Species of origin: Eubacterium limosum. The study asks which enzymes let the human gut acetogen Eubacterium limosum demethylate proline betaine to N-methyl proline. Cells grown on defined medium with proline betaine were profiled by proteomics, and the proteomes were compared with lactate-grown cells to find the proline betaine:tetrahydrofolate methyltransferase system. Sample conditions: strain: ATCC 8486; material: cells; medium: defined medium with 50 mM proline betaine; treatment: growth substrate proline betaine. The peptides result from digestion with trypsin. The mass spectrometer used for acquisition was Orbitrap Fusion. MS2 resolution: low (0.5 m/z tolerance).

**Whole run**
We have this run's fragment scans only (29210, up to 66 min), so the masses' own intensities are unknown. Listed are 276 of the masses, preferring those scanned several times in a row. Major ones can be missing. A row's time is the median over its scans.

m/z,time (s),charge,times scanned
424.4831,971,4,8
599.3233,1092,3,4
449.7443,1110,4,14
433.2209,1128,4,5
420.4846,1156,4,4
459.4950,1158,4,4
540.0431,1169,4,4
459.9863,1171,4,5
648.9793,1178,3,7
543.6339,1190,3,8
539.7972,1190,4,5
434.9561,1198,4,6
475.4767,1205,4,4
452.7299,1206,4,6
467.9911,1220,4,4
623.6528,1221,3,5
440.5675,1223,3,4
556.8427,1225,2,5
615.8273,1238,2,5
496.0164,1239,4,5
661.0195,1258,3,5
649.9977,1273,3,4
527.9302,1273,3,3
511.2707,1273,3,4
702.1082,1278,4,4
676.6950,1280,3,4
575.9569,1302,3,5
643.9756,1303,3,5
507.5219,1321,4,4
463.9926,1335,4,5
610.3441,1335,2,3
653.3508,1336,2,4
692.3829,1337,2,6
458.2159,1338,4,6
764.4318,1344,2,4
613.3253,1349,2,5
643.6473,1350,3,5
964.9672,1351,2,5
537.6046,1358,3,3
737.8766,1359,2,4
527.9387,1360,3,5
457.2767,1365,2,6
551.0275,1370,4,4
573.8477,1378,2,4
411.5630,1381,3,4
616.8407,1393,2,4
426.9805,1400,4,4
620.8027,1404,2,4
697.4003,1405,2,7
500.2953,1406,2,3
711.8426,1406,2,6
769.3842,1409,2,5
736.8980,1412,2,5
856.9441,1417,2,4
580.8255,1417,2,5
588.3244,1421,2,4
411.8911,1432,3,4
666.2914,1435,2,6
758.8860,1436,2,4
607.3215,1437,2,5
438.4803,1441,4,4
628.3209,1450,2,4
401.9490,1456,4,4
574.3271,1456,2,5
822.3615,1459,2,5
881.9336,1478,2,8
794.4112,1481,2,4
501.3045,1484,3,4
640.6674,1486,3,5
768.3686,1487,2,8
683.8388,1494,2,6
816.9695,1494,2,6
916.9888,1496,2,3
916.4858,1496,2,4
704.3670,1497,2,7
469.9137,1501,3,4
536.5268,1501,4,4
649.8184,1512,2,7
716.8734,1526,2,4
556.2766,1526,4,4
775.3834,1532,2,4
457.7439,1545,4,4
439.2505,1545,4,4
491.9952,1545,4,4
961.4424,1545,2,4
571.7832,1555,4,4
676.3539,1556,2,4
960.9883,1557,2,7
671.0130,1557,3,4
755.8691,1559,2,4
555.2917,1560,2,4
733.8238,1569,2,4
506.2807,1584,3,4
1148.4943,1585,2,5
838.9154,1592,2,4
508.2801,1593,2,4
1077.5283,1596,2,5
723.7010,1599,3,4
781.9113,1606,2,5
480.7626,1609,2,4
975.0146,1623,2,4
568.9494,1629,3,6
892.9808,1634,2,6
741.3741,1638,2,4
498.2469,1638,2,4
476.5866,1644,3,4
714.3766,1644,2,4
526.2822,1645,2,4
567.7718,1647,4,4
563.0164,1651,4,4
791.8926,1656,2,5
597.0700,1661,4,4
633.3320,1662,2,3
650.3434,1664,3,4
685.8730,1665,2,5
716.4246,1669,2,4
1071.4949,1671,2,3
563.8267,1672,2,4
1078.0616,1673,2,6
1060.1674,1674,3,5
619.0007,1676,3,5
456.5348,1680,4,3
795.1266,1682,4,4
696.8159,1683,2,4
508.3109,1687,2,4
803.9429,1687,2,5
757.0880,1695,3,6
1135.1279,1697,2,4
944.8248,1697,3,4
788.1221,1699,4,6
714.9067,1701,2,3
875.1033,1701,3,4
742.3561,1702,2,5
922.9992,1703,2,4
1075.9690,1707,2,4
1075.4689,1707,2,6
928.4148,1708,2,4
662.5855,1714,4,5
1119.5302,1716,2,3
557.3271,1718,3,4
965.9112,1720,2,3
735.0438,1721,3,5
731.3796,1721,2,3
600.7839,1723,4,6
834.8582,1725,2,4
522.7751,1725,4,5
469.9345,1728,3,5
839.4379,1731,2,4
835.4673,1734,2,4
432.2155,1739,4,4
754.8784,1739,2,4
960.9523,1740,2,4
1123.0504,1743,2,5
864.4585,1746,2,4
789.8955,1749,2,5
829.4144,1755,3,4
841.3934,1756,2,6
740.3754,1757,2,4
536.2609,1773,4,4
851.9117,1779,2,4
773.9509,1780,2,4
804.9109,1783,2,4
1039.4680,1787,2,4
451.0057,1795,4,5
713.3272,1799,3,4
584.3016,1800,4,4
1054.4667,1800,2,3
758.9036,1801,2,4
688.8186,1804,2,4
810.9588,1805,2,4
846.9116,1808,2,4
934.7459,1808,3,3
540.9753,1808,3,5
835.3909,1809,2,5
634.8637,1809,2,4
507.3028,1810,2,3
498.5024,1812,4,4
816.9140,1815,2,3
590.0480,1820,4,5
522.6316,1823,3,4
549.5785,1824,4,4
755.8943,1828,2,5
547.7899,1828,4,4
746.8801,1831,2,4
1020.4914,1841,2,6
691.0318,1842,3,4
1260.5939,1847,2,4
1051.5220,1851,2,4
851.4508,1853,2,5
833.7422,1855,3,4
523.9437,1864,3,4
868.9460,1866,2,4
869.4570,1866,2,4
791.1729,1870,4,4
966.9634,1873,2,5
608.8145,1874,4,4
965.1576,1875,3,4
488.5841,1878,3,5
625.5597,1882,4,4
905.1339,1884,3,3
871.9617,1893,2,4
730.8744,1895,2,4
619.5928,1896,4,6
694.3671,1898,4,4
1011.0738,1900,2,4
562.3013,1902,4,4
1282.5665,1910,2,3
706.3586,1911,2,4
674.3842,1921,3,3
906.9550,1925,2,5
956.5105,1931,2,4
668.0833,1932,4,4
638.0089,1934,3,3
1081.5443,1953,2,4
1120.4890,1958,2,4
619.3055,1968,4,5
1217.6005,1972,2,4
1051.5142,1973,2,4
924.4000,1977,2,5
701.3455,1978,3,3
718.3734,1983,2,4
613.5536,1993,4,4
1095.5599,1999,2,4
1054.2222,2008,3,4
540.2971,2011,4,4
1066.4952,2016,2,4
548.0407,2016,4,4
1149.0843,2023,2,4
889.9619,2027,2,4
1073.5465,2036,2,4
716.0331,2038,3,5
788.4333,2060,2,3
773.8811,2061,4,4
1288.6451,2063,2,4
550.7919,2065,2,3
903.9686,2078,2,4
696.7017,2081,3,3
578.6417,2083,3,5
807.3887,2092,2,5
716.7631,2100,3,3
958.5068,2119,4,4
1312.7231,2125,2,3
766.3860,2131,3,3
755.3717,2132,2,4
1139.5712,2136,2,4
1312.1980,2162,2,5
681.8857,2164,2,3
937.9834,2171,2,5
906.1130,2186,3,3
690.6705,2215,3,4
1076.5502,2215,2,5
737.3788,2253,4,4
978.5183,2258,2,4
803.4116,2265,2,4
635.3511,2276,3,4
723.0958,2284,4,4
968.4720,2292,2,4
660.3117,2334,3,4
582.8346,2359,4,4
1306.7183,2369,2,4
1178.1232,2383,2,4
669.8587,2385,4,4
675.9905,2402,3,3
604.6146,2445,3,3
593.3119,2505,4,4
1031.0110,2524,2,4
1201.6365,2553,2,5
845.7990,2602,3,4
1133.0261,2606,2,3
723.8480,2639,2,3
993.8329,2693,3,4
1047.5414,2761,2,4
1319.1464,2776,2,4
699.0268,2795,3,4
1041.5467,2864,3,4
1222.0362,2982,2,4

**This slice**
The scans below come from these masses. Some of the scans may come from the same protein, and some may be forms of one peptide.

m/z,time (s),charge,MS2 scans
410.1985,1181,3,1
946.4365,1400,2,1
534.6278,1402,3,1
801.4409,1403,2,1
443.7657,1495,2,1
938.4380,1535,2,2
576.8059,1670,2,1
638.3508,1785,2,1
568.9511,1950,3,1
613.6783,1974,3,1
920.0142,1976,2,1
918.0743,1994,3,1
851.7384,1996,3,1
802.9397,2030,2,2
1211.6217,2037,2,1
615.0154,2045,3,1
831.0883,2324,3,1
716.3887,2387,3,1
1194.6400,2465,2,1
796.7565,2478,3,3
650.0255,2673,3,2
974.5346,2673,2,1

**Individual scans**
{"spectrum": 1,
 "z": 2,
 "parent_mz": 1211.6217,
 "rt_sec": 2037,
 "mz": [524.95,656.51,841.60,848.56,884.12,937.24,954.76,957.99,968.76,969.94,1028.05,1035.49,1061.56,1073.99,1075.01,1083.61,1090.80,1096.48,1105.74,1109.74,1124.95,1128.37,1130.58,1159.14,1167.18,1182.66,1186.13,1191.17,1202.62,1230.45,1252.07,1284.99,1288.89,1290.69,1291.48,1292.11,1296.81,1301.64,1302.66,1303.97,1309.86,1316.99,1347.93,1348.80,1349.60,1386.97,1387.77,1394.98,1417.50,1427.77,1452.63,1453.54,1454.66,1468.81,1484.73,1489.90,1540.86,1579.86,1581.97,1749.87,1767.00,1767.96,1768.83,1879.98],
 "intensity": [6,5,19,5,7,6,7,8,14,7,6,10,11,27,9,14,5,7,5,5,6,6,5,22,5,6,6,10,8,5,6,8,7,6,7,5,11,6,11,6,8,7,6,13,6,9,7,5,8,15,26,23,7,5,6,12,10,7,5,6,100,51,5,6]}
Explained peaks: y8 at 841.60, y10 +EI at 1083.61, y11 +V at 1182.66, y12 +N at 1296.81, y13 +M at 1427.77, y14 +L at 1540.86, y16 +PE at 1767.00, y16++ at 884.12, y17 +I at 1879.98, b6 at 656.51, b13 at 1468.81, b14 +I at 1581.97, y16-NH3 at 1749.87, b10-NH3 at 1109.74, precursor-H2O++ at 1202.62, y16 M+1 at 1767.96
Candidates:
* TLQAEIPELMNVEIGSQIHSGR [99%]

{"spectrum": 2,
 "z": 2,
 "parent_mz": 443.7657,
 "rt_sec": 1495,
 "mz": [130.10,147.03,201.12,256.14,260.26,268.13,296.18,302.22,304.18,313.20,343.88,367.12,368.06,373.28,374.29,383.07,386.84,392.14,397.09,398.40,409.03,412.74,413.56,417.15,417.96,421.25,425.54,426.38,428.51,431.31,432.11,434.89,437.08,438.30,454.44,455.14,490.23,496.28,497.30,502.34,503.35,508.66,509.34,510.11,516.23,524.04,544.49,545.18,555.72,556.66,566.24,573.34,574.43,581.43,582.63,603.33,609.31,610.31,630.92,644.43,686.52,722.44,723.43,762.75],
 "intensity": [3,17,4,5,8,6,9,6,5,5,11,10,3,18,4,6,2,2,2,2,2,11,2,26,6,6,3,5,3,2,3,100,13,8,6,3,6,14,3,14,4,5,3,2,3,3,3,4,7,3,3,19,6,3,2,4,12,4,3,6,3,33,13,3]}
Explained peaks: y1 +K at 147.03, y2 +I at 260.26, y3 +I at 373.28, y4 +E at 502.34, y5 +A at 573.34, y6 +I at 686.52, y6++ at 343.88, b2 +EA at 201.12, y1-NH3 at 130.10, b3-H2O at 296.18, b4-H2O at 367.12, b5-H2O at 496.28, b6-H2O at 609.31, b7-H2O at 722.44, precursor-H2O++ at 434.89, b4-H2O M+1 at 368.06, y3 M+1 at 374.29, b5-H2O M+1 at 497.30, y4 M+1 at 503.35, y5 M+1 at 574.43, b6-H2O M+1 at 610.31, b7-H2O M+1 at 723.43
Candidates:
* EAIAEIIK [98%]

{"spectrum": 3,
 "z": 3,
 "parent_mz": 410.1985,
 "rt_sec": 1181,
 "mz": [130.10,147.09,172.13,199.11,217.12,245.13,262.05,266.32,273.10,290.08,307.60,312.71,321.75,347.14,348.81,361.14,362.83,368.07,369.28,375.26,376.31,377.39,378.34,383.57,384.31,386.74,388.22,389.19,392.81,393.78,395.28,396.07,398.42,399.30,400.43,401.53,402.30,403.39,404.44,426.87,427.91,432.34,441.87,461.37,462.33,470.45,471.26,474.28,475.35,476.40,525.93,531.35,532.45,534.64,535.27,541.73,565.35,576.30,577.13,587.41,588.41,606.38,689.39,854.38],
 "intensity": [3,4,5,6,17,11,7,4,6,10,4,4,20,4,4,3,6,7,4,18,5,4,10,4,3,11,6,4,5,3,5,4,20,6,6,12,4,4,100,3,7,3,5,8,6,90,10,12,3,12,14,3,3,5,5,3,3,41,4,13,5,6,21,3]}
Explained peaks: y1 +K at 147.09, y3 +PM at 375.26, y4 +V at 474.28, y5 +L at 587.41, y6++ +H at 362.83, y7++ +A at 398.42, y8++ +S at 441.87, y9++ +G at 470.45, b2 +C(+57.02)E at 290.08, b3 +G at 347.14, b6++ +SAH at 321.75, b7++ +L at 378.34, b8 +V at 854.38, b8++ at 427.91, b9++ +P at 476.40, y9-H2O++ at 461.37, y10-H2O++ at 525.93, precursor-H2O+++ at 404.44, y3 M+1 at 376.31, y4 M+1 at 475.35, y5 M+1 at 588.41
Candidates:
* C(+57.02)EGSAHLVPMK [99%]

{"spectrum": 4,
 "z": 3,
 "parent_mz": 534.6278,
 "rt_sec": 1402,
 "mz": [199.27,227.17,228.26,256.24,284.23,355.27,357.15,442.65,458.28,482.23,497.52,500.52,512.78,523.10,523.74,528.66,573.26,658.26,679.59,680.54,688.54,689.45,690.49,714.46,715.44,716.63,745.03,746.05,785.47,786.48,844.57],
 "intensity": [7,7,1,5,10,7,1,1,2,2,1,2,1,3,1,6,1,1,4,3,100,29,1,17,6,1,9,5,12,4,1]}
Explained peaks: y13++ at 688.54, y14++ +L at 745.03, b2 +IL at 227.17, b3 +G at 284.23, b14++ at 714.46, y13-H2O++ at 679.59, a2 at 199.27, a3 at 256.24, precursor-H2O+++ at 528.66
Candidates:
* ILGEKPGSTC(+57.02)TGLIR [99%]

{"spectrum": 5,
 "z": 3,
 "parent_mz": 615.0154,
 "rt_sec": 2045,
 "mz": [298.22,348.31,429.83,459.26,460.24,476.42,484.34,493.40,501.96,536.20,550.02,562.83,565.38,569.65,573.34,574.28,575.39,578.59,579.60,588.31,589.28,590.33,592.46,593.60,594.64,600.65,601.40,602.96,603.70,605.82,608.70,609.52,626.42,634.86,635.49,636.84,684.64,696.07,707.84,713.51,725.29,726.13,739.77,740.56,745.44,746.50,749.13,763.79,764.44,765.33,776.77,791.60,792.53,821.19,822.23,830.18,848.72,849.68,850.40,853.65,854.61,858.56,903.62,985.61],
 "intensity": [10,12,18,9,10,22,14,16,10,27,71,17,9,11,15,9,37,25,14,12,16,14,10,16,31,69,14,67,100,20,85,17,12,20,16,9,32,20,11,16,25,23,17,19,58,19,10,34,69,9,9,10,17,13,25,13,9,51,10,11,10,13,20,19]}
Explained peaks: y3 +SNK at 348.31, y4 +Q at 476.42, y5 +V at 575.39, y7 +GL at 745.44, y8 +L at 858.56, y8++ at 429.83, y15++ at 830.18, b3 +SPI at 298.22, b5 +FK at 573.34, b9 at 985.61, b9++ at 493.40, b10++ +L at 550.02, b12++ +GL at 634.86, b13++ +V at 684.64, b11++ or y11-H2O++ at 578.59, y7 M+1 at 746.50
Candidates:
* SPIFKPSDILGLVQSNK [99%]

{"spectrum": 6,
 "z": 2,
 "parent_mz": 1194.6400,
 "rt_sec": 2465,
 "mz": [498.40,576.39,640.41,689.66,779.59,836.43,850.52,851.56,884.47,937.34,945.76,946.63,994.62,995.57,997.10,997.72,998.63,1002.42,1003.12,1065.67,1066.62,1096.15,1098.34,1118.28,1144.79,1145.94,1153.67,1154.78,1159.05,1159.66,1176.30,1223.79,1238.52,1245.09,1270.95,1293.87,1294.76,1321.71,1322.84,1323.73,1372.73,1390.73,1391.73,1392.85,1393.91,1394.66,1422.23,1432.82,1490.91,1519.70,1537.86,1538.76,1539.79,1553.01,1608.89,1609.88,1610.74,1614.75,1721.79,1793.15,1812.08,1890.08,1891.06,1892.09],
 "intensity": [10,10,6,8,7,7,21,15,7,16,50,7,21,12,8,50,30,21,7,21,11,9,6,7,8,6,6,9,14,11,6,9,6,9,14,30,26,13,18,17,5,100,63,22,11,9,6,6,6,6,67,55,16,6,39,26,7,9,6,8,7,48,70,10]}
Explained peaks: y5 at 576.39, y7 +FI at 836.43, y9 +GT at 994.62, y10 +A at 1065.67, y12 +EV at 1293.87, y13 +P at 1390.73, y14 +F at 1537.86, y15 +A at 1608.89, y17 +AL at 1793.15, y18 +P at 1890.08, y18++ at 945.76, y19++ +L at 1002.42, y22++ +DVV at 1159.05, b5 at 498.40, b8 +PAL at 779.59, b9 +A at 850.52, b10 +F at 997.72, b12 +PE at 1223.79, b13 +V at 1322.84, b14 +A at 1393.91, b18 at 1812.08, y13-H2O at 1372.73, y14-H2O at 1519.70, b15-H2O at 1432.82, y9 M+1 at 995.57, b10 M+1 at 998.63, y10 M+1 at 1066.62, y12 M+1 at 1294.76, b13 M+1 at 1323.73, y13 M+1 at 1391.73, y14 M+1 at 1538.76, y15 M+1 at 1609.88
Candidates:
* ADVVLPALAFPEVAGTFINTEGR with an M+1 precursor [99%]

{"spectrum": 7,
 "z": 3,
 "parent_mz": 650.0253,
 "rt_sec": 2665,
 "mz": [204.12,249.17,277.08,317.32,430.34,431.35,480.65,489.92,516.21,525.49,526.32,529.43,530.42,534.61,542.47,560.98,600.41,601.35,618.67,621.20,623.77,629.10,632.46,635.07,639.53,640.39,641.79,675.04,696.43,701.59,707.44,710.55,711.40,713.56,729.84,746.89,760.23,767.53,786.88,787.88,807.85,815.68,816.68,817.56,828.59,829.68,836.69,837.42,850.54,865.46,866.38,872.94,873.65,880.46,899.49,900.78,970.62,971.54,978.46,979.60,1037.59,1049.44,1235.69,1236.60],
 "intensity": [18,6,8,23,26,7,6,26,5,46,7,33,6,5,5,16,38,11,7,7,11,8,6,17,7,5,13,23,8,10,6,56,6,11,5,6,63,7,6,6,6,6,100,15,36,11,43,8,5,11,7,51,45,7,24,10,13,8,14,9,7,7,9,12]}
Explained peaks: y2 +GK at 204.12, y3 +L at 317.32, y4 +L at 430.34, y5 +V at 529.43, y6 +A at 600.41, y7 +I at 713.56, y8 +D at 828.59, y9 +A at 899.49, y10 +A at 970.62, y11++ +L at 542.47, y17++ at 836.69, b2 +YI at 277.08, b6 at 707.44, b8 +SA at 865.46, b9 +L at 978.46, b9++ at 489.92, b10 +A at 1049.44, b10++ at 525.49, b11++ +A at 560.98, b12 +D at 1235.69, b13++ +I at 675.04, b14++ +A at 710.55, b15++ +V at 760.23, b16++ +L at 816.68, b17++ +L at 872.94, y7-NH3 at 696.43, b14-H2O++ at 701.59, a2 at 249.17, a8 at 837.42, y4 M+1 at 431.35, y5 M+1 at 530.42, y6 M+1 at 601.35, y8 M+1 at 829.68, b8 M+1 at 866.38, y10 M+1 at 971.54, b9 M+1 at 979.60
Candidates:
* YITEEASALAADIAVLLGK [99%]

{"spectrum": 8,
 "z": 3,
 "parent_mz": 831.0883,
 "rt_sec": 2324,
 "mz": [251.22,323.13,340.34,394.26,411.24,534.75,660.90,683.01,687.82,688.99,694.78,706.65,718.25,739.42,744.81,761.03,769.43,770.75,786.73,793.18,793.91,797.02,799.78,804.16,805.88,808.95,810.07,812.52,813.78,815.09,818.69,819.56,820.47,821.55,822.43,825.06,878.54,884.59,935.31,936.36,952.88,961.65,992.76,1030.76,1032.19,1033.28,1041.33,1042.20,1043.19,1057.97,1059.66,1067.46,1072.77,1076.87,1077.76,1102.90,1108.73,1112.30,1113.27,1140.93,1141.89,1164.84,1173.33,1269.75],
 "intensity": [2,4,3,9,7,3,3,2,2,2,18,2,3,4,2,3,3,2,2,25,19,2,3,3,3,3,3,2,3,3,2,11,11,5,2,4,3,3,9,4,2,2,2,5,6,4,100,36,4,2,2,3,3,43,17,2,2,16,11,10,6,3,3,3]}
Explained peaks: y11 at 1269.75, y15++ at 878.54, y16++ +L at 935.31, y17++ +D at 992.76, y18++ +P at 1041.33, y18+++ at 694.78, y19++ +A at 1076.87, y20++ +A at 1112.30, y21++ +G at 1140.93, y22+++ +P at 793.18, b4 at 340.34, b5 +A at 411.24, b15++ at 769.43, b22++ at 1173.33, b4-NH3 at 323.13, b5-NH3 at 394.26
Candidates:
* NPGAAPDLQNLMSDLHETVEVLK [99%]

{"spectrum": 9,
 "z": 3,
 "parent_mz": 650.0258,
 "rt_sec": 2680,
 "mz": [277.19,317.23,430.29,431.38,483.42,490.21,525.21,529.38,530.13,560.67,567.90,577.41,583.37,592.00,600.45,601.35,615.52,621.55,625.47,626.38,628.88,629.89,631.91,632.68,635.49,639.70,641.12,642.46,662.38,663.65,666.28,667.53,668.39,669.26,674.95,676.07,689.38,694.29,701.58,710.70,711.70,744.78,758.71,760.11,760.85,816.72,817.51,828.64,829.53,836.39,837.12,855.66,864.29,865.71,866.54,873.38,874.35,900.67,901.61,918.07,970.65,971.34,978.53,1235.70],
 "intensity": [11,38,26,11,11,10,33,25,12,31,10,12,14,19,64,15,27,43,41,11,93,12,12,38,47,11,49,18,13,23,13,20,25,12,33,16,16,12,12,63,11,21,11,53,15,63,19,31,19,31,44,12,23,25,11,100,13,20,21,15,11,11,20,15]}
Same precursor as scan 7 and at about the same time. Shared peaks include that scan's b17++, y3, y4, y5, y6, y8, y10 and y17++.
Explained peaks: y3 +LGK at 317.23, y4 +L at 430.29, y5 +V at 529.38, y6 +A at 600.45, y8 +DI at 828.64, y10 +AA at 970.65, y13++ +SAL at 621.55, y17++ at 836.39, b2 +YI at 277.19, b9 at 978.53, b10++ +A at 525.21, b11++ +A at 560.67, b12 +D at 1235.70, b13++ +I at 674.95, b14++ +A at 710.70, b15++ +V at 760.11, b16++ +L at 816.72, b17++ +L at 873.38, b18++ +G at 901.61, y6-NH3 at 583.37, b6-H2O at 689.38, b14-H2O++ at 701.58, y6 M+1 at 601.35, y8 M+1 at 829.53
Candidates:
* YITEEASALAADIAVLLGK [99%]

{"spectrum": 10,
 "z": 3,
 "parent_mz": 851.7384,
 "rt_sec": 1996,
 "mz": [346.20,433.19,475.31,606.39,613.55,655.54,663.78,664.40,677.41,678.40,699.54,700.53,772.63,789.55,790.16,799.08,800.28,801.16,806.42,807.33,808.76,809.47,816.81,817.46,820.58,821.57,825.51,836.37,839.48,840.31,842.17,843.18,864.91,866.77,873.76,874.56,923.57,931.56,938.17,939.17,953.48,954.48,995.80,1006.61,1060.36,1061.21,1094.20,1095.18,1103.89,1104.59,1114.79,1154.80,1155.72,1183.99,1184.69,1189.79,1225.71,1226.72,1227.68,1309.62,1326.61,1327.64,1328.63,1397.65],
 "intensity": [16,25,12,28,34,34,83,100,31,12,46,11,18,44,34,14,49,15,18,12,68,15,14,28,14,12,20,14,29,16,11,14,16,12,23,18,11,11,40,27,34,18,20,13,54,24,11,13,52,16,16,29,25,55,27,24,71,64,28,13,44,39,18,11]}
Explained peaks: no ion series assigned
Candidates: unidentified

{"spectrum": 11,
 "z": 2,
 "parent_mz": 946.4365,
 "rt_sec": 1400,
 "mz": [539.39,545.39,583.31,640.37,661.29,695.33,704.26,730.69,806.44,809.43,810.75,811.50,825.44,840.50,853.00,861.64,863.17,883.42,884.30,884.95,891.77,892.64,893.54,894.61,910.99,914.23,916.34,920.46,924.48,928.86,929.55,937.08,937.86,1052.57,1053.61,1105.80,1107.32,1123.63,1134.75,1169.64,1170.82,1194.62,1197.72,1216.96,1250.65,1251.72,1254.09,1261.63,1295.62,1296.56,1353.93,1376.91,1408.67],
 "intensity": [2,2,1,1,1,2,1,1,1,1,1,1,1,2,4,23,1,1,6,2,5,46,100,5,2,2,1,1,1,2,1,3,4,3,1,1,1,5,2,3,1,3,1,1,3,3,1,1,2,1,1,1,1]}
Explained peaks: y6 at 695.33, y9 +NNE at 1052.57, y10 +A at 1123.63, y11 +A at 1194.62, y16++ at 861.64, y17++ +V at 910.99, a12 at 1169.64, y9 M+1 at 1053.61
Candidates:
* AVPTDITAANNEGVM(+15.99)C(+57.02)GR [99%]

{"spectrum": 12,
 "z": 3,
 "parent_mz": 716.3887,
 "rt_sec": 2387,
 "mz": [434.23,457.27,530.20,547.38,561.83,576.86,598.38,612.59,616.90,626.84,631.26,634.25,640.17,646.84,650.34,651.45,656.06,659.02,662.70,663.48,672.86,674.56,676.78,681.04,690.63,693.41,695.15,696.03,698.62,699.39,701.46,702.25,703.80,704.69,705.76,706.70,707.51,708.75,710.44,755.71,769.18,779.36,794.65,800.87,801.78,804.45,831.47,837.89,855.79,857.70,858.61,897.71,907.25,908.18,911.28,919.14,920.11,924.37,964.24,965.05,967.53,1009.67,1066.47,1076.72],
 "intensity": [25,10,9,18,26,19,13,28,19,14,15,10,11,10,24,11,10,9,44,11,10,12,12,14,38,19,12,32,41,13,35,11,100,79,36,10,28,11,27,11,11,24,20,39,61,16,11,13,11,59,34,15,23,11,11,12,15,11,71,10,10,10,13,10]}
Explained peaks: y7 at 831.47, y10++ +AHL at 576.86, y11++ +A at 612.59, y12++ +T at 662.70, y14++ +YI at 800.87, y15++ +I at 857.70, y16++ +V at 907.25, y17++ +N at 964.24, b4 at 434.23, b5 +I at 547.38, b8 +YIT at 924.37, b10 +AA at 1066.47, b12++ +HL at 659.02, b14++ +IQ at 779.36, y4-H2O at 457.27
Candidates:
* GYNVIYITAAHLIQDIQSK [99%]

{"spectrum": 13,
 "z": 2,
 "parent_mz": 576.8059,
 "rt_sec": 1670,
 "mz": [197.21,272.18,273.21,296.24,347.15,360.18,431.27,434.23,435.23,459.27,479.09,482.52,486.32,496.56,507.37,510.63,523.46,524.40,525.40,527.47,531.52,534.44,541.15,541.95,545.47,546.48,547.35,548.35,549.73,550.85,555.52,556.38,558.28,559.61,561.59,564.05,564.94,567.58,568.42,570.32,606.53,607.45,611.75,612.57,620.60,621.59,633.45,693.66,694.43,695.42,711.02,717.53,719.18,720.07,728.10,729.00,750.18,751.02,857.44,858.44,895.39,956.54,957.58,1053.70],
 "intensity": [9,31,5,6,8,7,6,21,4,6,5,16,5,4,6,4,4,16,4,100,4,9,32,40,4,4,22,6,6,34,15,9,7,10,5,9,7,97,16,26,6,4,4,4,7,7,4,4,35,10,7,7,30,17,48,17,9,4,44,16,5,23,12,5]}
Explained peaks: y3 +GDR at 347.15, y4 +S at 434.23, y5 +I at 547.35, y6 +F at 694.43, y7 +Y at 857.44, y8 +V at 956.54, y9 +P at 1053.70, y9++ at 527.47, b2 +VP at 197.21, b3 +V at 296.24, b4 +Y at 459.27, y2-H2O at 272.18, a4 at 431.27, precursor-H2O++ at 567.58, y4 M+1 at 435.23, y5 M+1 at 548.35, y6 M+1 at 695.42, y7 M+1 at 858.44, y8 M+1 at 957.58
Candidates:
* VPVYFISGDR [99%]

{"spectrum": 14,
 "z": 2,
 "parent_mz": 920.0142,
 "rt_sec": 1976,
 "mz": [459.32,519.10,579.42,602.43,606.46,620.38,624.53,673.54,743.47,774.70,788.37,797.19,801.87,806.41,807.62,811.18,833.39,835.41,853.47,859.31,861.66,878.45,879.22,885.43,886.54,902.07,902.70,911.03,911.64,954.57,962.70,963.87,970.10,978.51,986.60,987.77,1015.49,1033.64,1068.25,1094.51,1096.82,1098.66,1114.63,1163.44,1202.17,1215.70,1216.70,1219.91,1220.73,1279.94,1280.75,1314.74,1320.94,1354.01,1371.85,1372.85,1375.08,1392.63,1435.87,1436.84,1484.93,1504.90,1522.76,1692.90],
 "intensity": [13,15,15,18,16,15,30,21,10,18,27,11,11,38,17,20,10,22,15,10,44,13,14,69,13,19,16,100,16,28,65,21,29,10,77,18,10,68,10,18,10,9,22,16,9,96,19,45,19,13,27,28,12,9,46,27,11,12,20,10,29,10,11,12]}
Explained peaks: y7 at 788.37, y8 +P at 885.43, y9 +T at 986.60, y10 +Q at 1114.63, y11 +T at 1215.70, y12 +V at 1314.74, y13 +G at 1371.85, y14 +L at 1484.93, b7 at 624.53, b9 +TQ at 853.47, b10 +T at 954.57, b13 +PEV at 1279.94, b17 at 1692.90, b7-H2O at 606.46, b11-H2O at 1033.64, precursor-H2O++ at 911.03, y8 M+1 at 886.54, y9 M+1 at 987.77, y11 M+1 at 1216.70, y13 M+1 at 1372.85
Candidates:
* ALGLLGVTQTPEVLDNAK [99%]

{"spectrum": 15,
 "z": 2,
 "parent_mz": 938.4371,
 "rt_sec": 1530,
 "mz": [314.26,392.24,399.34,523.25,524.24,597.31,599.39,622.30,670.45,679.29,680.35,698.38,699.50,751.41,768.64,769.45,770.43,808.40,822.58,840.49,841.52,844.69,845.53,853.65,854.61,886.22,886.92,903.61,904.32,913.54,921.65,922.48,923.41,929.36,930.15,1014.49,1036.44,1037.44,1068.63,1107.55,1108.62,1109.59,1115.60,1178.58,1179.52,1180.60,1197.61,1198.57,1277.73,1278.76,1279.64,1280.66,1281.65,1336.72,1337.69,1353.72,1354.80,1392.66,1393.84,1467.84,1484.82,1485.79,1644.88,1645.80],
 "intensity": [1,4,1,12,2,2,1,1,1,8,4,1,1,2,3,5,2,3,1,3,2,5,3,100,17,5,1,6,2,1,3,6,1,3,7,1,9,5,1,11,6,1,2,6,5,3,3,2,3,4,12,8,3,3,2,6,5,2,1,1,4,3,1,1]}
Relative to scan 11, this peptide measures about 16.00 Da lighter. Moved by the same mass, divided by the ion's charge: scan 11's y6 to 679.29, y9 to 1036.44, y10 to 1107.55, y11 to 1178.58, y16++ to 853.65.
Explained peaks: y3 +C(+57.02)GR at 392.24, y4 +M at 523.25, y5 +V at 622.30, y6 +G at 679.29, y7 +E at 808.40, y8 +N at 922.48, y9 +N at 1036.44, y10 +A at 1107.55, y11 +A at 1178.58, y12 +T at 1279.64, y16++ at 853.65, b6 at 597.31, b8 +TA at 769.45, b9 +A at 840.49, b11 +NN at 1068.63, b12 +E at 1197.61, b14 +GV at 1353.72, b15 +M at 1484.82, b8-H2O at 751.41, b14-NH3 at 1336.72, y4 M+1 at 524.24, b8 M+1 at 770.43, b9 M+1 at 841.52, y8 M+1 at 923.41, y9 M+1 at 1037.44, y10 M+1 at 1108.62, y11 M+1 at 1179.52, b12 M+1 at 1198.57, y12 M+1 at 1280.66, b14-NH3 M+1 at 1337.69, b14 M+1 at 1354.80, b15 M+1 at 1485.79
Candidates:
* AVPTDITAANNEGVMC(+57.02)GR [99%]

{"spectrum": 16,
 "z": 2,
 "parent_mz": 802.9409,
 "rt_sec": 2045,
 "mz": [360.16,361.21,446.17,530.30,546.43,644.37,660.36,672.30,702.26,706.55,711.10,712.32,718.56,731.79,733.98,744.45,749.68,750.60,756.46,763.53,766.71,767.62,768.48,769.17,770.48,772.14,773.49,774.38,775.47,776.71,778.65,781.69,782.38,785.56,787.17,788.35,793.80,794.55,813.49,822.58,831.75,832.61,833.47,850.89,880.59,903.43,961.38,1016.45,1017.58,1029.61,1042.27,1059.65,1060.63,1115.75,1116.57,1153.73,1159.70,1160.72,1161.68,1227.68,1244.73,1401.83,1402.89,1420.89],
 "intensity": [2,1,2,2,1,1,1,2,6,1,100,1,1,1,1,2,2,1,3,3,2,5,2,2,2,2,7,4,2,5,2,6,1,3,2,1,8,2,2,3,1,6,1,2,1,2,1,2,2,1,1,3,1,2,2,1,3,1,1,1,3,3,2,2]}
Explained peaks: y8 at 832.61, y10 +NI at 1059.65, y10++ at 530.30, y13 +PYT at 1420.89, y13++ at 711.10, y14++ +L at 767.62, b7 at 773.49, b11 at 1159.70, b13 +EI at 1401.83, b7-NH3 at 756.46, precursor-H2O++ at 793.80, b7 M+1 at 774.38, y8 M+1 at 833.47
Candidates:
* ALPYTNIGMVVEIGK [99%]

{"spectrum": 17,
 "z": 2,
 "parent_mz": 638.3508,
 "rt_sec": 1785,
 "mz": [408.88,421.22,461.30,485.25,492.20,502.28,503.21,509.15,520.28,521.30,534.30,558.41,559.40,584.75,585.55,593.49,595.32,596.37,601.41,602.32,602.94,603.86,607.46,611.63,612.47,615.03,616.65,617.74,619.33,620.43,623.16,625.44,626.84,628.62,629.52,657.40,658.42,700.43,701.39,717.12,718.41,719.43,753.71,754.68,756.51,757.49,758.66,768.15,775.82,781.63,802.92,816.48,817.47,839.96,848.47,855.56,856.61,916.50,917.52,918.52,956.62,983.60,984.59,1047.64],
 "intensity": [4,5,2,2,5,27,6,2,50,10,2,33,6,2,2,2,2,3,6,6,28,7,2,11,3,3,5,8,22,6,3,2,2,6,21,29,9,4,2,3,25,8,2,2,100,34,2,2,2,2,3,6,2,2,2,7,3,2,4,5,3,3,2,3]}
Explained peaks: y5 at 461.30, y6 +P at 558.41, y7 +V at 657.40, y8 +V at 756.51, y9 +V at 855.56, y10 +T at 956.62, b4 at 421.22, b5 +V at 520.28, b6 +V at 619.33, b7 +V at 718.41, b5-H2O at 502.28, b7-H2O at 700.43, a5 at 492.20, precursor-H2O++ at 629.52, b5-H2O M+1 at 503.21, b5 M+1 at 521.30, y6 M+1 at 559.40, b6 M+1 at 620.43, y7 M+1 at 658.42, b7-H2O M+1 at 701.39, b7 M+1 at 719.43, y8 M+1 at 757.49, y9 M+1 at 856.61
Candidates:
* GFDTVVVPSLGGK [99%]

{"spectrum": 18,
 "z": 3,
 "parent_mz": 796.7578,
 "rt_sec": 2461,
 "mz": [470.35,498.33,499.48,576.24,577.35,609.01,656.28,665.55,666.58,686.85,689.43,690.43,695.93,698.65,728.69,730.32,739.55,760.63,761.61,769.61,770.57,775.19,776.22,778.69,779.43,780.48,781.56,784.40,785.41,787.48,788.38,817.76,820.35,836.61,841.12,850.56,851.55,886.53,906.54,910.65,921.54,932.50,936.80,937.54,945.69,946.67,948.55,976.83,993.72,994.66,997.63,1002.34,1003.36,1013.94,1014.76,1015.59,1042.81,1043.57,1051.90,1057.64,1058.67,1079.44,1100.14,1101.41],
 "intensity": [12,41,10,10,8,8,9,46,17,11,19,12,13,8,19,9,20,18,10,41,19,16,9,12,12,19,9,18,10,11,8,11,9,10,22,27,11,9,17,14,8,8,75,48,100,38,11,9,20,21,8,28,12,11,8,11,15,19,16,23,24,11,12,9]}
Explained peaks: y5 at 576.24, y6 +I at 689.43, y7 +F at 836.61, y8 +T at 937.54, y9 +G at 994.66, y13++ at 695.93, y14++ +F at 769.61, y18++ at 945.69, y19++ +L at 1002.34, y20++ +V at 1051.90, y21++ +V at 1101.41, b5 at 498.33, b8 +PAL at 779.43, b9 +A at 850.56, b10 +F at 997.63, b18++ at 906.54, b5 M+1 at 499.48, b9 M+1 at 851.55
Candidates:
* ADVVLPALAFPEVAGTFINTEGR with an M+1 precursor [99%]

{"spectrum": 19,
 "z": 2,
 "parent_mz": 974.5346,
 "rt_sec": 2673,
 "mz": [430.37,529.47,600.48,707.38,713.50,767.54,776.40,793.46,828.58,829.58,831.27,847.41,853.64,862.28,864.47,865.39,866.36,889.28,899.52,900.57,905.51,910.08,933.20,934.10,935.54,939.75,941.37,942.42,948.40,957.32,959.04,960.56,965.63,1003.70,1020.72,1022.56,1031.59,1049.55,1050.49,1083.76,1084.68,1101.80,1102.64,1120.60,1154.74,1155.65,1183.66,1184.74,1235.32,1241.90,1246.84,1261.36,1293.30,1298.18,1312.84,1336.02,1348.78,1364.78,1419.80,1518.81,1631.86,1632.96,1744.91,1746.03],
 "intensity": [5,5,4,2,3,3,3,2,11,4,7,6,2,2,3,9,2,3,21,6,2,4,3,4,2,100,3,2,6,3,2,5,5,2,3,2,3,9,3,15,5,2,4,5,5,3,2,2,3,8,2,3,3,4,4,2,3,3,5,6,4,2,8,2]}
Same neutral mass as scan 7, in a different charge state and at about the same time. Recurring here: that scan's b8, b10, y4, y5, y6, y7, y8 and y9.
Explained peaks: y4 at 430.37, y5 +V at 529.47, y6 +A at 600.48, y7 +I at 713.50, y8 +D at 828.58, y9 +A at 899.52, y11 +LA at 1083.76, y12 +A at 1154.74, y13 +S at 1241.90, y14 +A at 1312.84, b6 at 707.38, b8 +SA at 865.39, b10 +LA at 1049.55, b11 +A at 1120.60, b13 +DI at 1348.78, b14 +A at 1419.80, b15 +V at 1518.81, b16 +L at 1631.86, b17 +L at 1744.91, b7-H2O at 776.40, b8-H2O at 847.41, b9-H2O at 960.56, b10-H2O at 1031.59, b11-H2O at 1102.64, precursor-H2O++ at 965.63, y8 M+1 at 829.58, b8 M+1 at 866.36, y9 M+1 at 900.57, b10 M+1 at 1050.49, y11 M+1 at 1084.68, y12 M+1 at 1155.65, b16 M+1 at 1632.96, b17 M+1 at 1746.03
Candidates:
* YITEEASALAADIAVLLGK [99%]

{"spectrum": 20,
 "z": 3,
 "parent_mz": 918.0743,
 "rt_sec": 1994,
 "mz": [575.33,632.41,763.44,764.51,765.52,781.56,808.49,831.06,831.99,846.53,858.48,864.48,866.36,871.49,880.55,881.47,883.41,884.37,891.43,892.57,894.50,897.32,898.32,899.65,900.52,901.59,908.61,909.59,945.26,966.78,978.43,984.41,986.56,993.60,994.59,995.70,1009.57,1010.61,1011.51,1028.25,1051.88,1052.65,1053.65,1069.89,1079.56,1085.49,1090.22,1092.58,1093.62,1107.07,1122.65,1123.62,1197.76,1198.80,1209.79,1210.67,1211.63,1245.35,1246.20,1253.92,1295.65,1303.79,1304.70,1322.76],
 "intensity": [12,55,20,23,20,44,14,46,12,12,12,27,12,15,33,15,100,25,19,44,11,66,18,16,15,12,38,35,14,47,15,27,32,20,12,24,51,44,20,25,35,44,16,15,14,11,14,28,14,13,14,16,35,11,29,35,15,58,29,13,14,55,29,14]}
Explained peaks: y5 at 575.33, y6 +G at 632.41, y7 +M at 763.44, y8 +T at 864.48, y9 +E at 993.60, y10 +V at 1092.58, y12 +MV at 1322.76, y18++ at 978.43, b10 at 1085.49, b14++ at 781.56, b15++ +V at 831.06, b16++ +V at 880.55, b17++ +E at 945.26, b18++ +T at 995.70, b22++ at 1197.76, b24++ +IV at 1303.79, y8-H2O at 846.53, b16-H2O++ at 871.49, y9 M+1 at 994.59, y10 M+1 at 1093.62
Candidates:
* TLTTC(+57.02)GYC(+57.02)GAGC(+57.02)QMVVETMGDTIVK [90%]

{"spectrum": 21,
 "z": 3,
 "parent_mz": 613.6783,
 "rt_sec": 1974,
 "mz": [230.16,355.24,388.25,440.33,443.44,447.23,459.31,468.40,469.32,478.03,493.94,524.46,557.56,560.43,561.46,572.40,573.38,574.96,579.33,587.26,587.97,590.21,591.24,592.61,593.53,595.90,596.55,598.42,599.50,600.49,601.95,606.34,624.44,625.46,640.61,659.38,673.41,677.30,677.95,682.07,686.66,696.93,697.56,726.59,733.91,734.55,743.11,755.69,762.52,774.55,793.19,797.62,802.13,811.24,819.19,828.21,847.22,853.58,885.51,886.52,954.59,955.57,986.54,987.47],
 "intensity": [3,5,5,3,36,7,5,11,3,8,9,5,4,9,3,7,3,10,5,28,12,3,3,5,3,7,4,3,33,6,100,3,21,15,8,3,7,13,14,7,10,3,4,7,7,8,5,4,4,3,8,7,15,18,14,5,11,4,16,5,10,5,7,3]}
The same neutral mass as scan 14, in a different charge state and at about the same time. Recurring here: scan 14's b7, b9, b10, y8 and y9.
Explained peaks: y4 at 447.23, y5 +L at 560.43, y6 +V at 659.38, y8 +PE at 885.51, y8++ at 443.44, y9 +T at 986.54, y9++ at 493.94, y13++ at 686.66, y14++ +L at 743.11, b4 at 355.24, b5 +L at 468.40, b7 +GV at 624.44, b9 +TQ at 853.58, b10 +T at 954.59, b14++ at 696.93, b17++ +DNA at 847.22, y11-H2O++ at 599.50, y16-H2O++ at 819.19, b5 M+1 at 469.32, y5 M+1 at 561.46, y8 M+1 at 886.52, b10 M+1 at 955.57, y9 M+1 at 987.47
Candidates:
* ALGLLGVTQTPEVLDNAK [99%]

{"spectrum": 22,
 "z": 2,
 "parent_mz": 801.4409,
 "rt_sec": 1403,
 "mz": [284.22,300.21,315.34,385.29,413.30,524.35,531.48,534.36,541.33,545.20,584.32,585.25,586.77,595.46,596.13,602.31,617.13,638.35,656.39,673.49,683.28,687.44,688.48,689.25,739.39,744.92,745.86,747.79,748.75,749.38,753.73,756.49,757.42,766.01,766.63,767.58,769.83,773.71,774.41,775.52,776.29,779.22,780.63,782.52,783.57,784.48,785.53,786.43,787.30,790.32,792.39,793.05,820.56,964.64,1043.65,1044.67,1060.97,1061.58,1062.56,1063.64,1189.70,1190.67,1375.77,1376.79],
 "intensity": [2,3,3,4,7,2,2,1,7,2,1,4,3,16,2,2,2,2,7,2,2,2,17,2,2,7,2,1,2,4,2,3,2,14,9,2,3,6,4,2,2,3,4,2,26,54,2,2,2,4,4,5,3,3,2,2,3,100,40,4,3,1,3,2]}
The same neutral mass as scan 4, at another charge and at about the same time. Recurring here: that scan's b3, y13++ and y14++.
Explained peaks: y7 at 820.56, y9 +GS at 964.64, y10 +P at 1061.58, y11 +K at 1189.70, y11++ at 595.46, y13 +GE at 1375.77, y13++ at 688.48, y14++ +L at 744.92, b3 +ILG at 284.22, b4 +E at 413.30, b6 +KP at 638.35, b8 +GS at 782.52, b5-NH3 at 524.35, a4 at 385.29, y10 M+1 at 1062.56, y11 M+1 at 1190.67, y13 M+1 at 1376.79
Candidates:
* ILGEKPGSTC(+57.02)TGLIR [99%]

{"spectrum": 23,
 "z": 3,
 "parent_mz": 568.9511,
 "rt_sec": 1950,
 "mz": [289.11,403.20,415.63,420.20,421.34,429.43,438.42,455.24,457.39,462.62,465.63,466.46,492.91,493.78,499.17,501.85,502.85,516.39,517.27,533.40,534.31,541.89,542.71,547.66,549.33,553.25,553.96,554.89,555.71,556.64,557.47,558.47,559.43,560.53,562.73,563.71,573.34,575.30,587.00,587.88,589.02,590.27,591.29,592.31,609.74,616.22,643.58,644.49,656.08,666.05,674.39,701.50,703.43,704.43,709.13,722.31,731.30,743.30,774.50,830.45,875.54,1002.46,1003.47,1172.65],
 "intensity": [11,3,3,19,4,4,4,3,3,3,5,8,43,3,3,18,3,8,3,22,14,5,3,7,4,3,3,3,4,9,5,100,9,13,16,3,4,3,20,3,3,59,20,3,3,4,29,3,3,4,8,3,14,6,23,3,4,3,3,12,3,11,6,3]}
Explained peaks: y2 +NR at 289.11, y3 +M at 420.20, y4 +L at 533.40, y5 +G at 590.27, y6 +L at 703.43, y7 +A at 774.50, y8 +T at 875.54, y8++ at 438.42, y10++ +GV at 516.39, b5 at 575.30, b6 +V at 674.39, b7 +G at 731.30, b8 +V at 830.45, b10 +TA at 1002.46, b10++ at 501.85, b11++ +L at 558.47, b12 +G at 1172.65, b12++ at 587.00, b13++ +L at 643.58, b14++ +M at 709.13, y3-NH3 at 403.20, y5-NH3 at 573.34, b10-H2O++ at 492.91, y3 M+1 at 421.34, y5 M+1 at 591.29, y6 M+1 at 704.43, b10 M+1 at 1003.47
Candidates:
* AC(+57.02)DEVVGVTALGLMNR [99%]

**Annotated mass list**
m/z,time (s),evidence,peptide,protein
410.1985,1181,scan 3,C(+57.02)EGSAHLVPMK,NAD(P)-binding protein (A0ABT5UP82)
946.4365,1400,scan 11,AVPTDITAANNEGVM(+15.99)C(+57.02)GR,NAD(P)-binding protein (A0ABT5UP82)
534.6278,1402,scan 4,ILGEKPGSTC(+57.02)TGLIR,NAD(P)-binding protein (A0ABT5UP82)
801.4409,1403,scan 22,ILGEKPGSTC(+57.02)TGLIR,NAD(P)-binding protein (A0ABT5UP82)
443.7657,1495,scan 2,EAIAEIIK,Alpha/beta hydrolase (A0ABT5UNM9)
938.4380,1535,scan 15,AVPTDITAANNEGVMC(+57.02)GR,NAD(P)-binding protein (A0ABT5UP82)
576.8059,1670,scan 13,VPVYFISGDR,Alpha/beta hydrolase (A0ABT5UNM9)
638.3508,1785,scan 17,GFDTVVVPSLGGK,NAD(P)-binding protein (A0ABT5UP82)
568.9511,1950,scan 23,AC(+57.02)DEVVGVTALGLMNR,NAD(P)-binding protein (A0ABT5UP82)
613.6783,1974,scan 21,ALGLLGVTQTPEVLDNAK,NAD(P)-binding protein (A0ABT5UP82)
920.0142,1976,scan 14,ALGLLGVTQTPEVLDNAK,NAD(P)-binding protein (A0ABT5UP82)
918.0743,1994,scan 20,TLTTC(+57.02)GYC(+57.02)GAGC(+57.02)QMVVETMGDTIVK,NAD(P)-binding protein (A0ABT5UP82)
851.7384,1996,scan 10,no label,-
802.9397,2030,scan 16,ALPYTNIGMVVEIGK,NAD(P)-binding protein (A0ABT5UP82)
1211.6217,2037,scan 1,TLQAEIPELMNVEIGSQIHSGR,NAD(P)-binding protein (A0ABT5UP82)
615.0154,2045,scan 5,SPIFKPSDILGLVQSNK,Alpha/beta hydrolase (A0ABT5UNM9)
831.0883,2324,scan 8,NPGAAPDLQNLMSDLHETVEVLK,Alpha/beta hydrolase (A0ABT5UNM9)
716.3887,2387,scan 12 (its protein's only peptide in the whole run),GYNVIYITAAHLIQDIQSK,AAA+ ATPase domain-containing protein (A0AAC9QSE5) (rests on one peptide)
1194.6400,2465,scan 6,ADVVLPALAFPEVAGTFINTEGR with an M+1 precursor,NAD(P)-binding protein (A0ABT5UP82)
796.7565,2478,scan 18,ADVVLPALAFPEVAGTFINTEGR with an M+1 precursor,NAD(P)-binding protein (A0ABT5UP82)
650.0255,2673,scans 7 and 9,YITEEASALAADIAVLLGK,NAD(P)-binding protein (A0ABT5UP82)
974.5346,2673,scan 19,YITEEASALAADIAVLLGK,NAD(P)-binding protein (A0ABT5UP82)

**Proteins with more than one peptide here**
- Scans 1, 3, 4, 6, 7, 9, 11, 14, 15, 16, 17, 18, 19, 20, 21, 22 and 23: 11 peptides of NAD(P)-binding protein (PTZ04_05920, A0ABT5UP82). These scans cover residues 624-652, 690-732, 956-974, 993-1010, 1043-1065, 1076-1105 and 1107-1139 of its 1168 residues.
- Scans 2, 5, 8 and 13: 4 peptides of Alpha/beta hydrolase (PTZ04_09800, A0ABT5UNM9). These scans cover residues 80-102, 217-233, 256-265 and 308-315 of its 316 residues.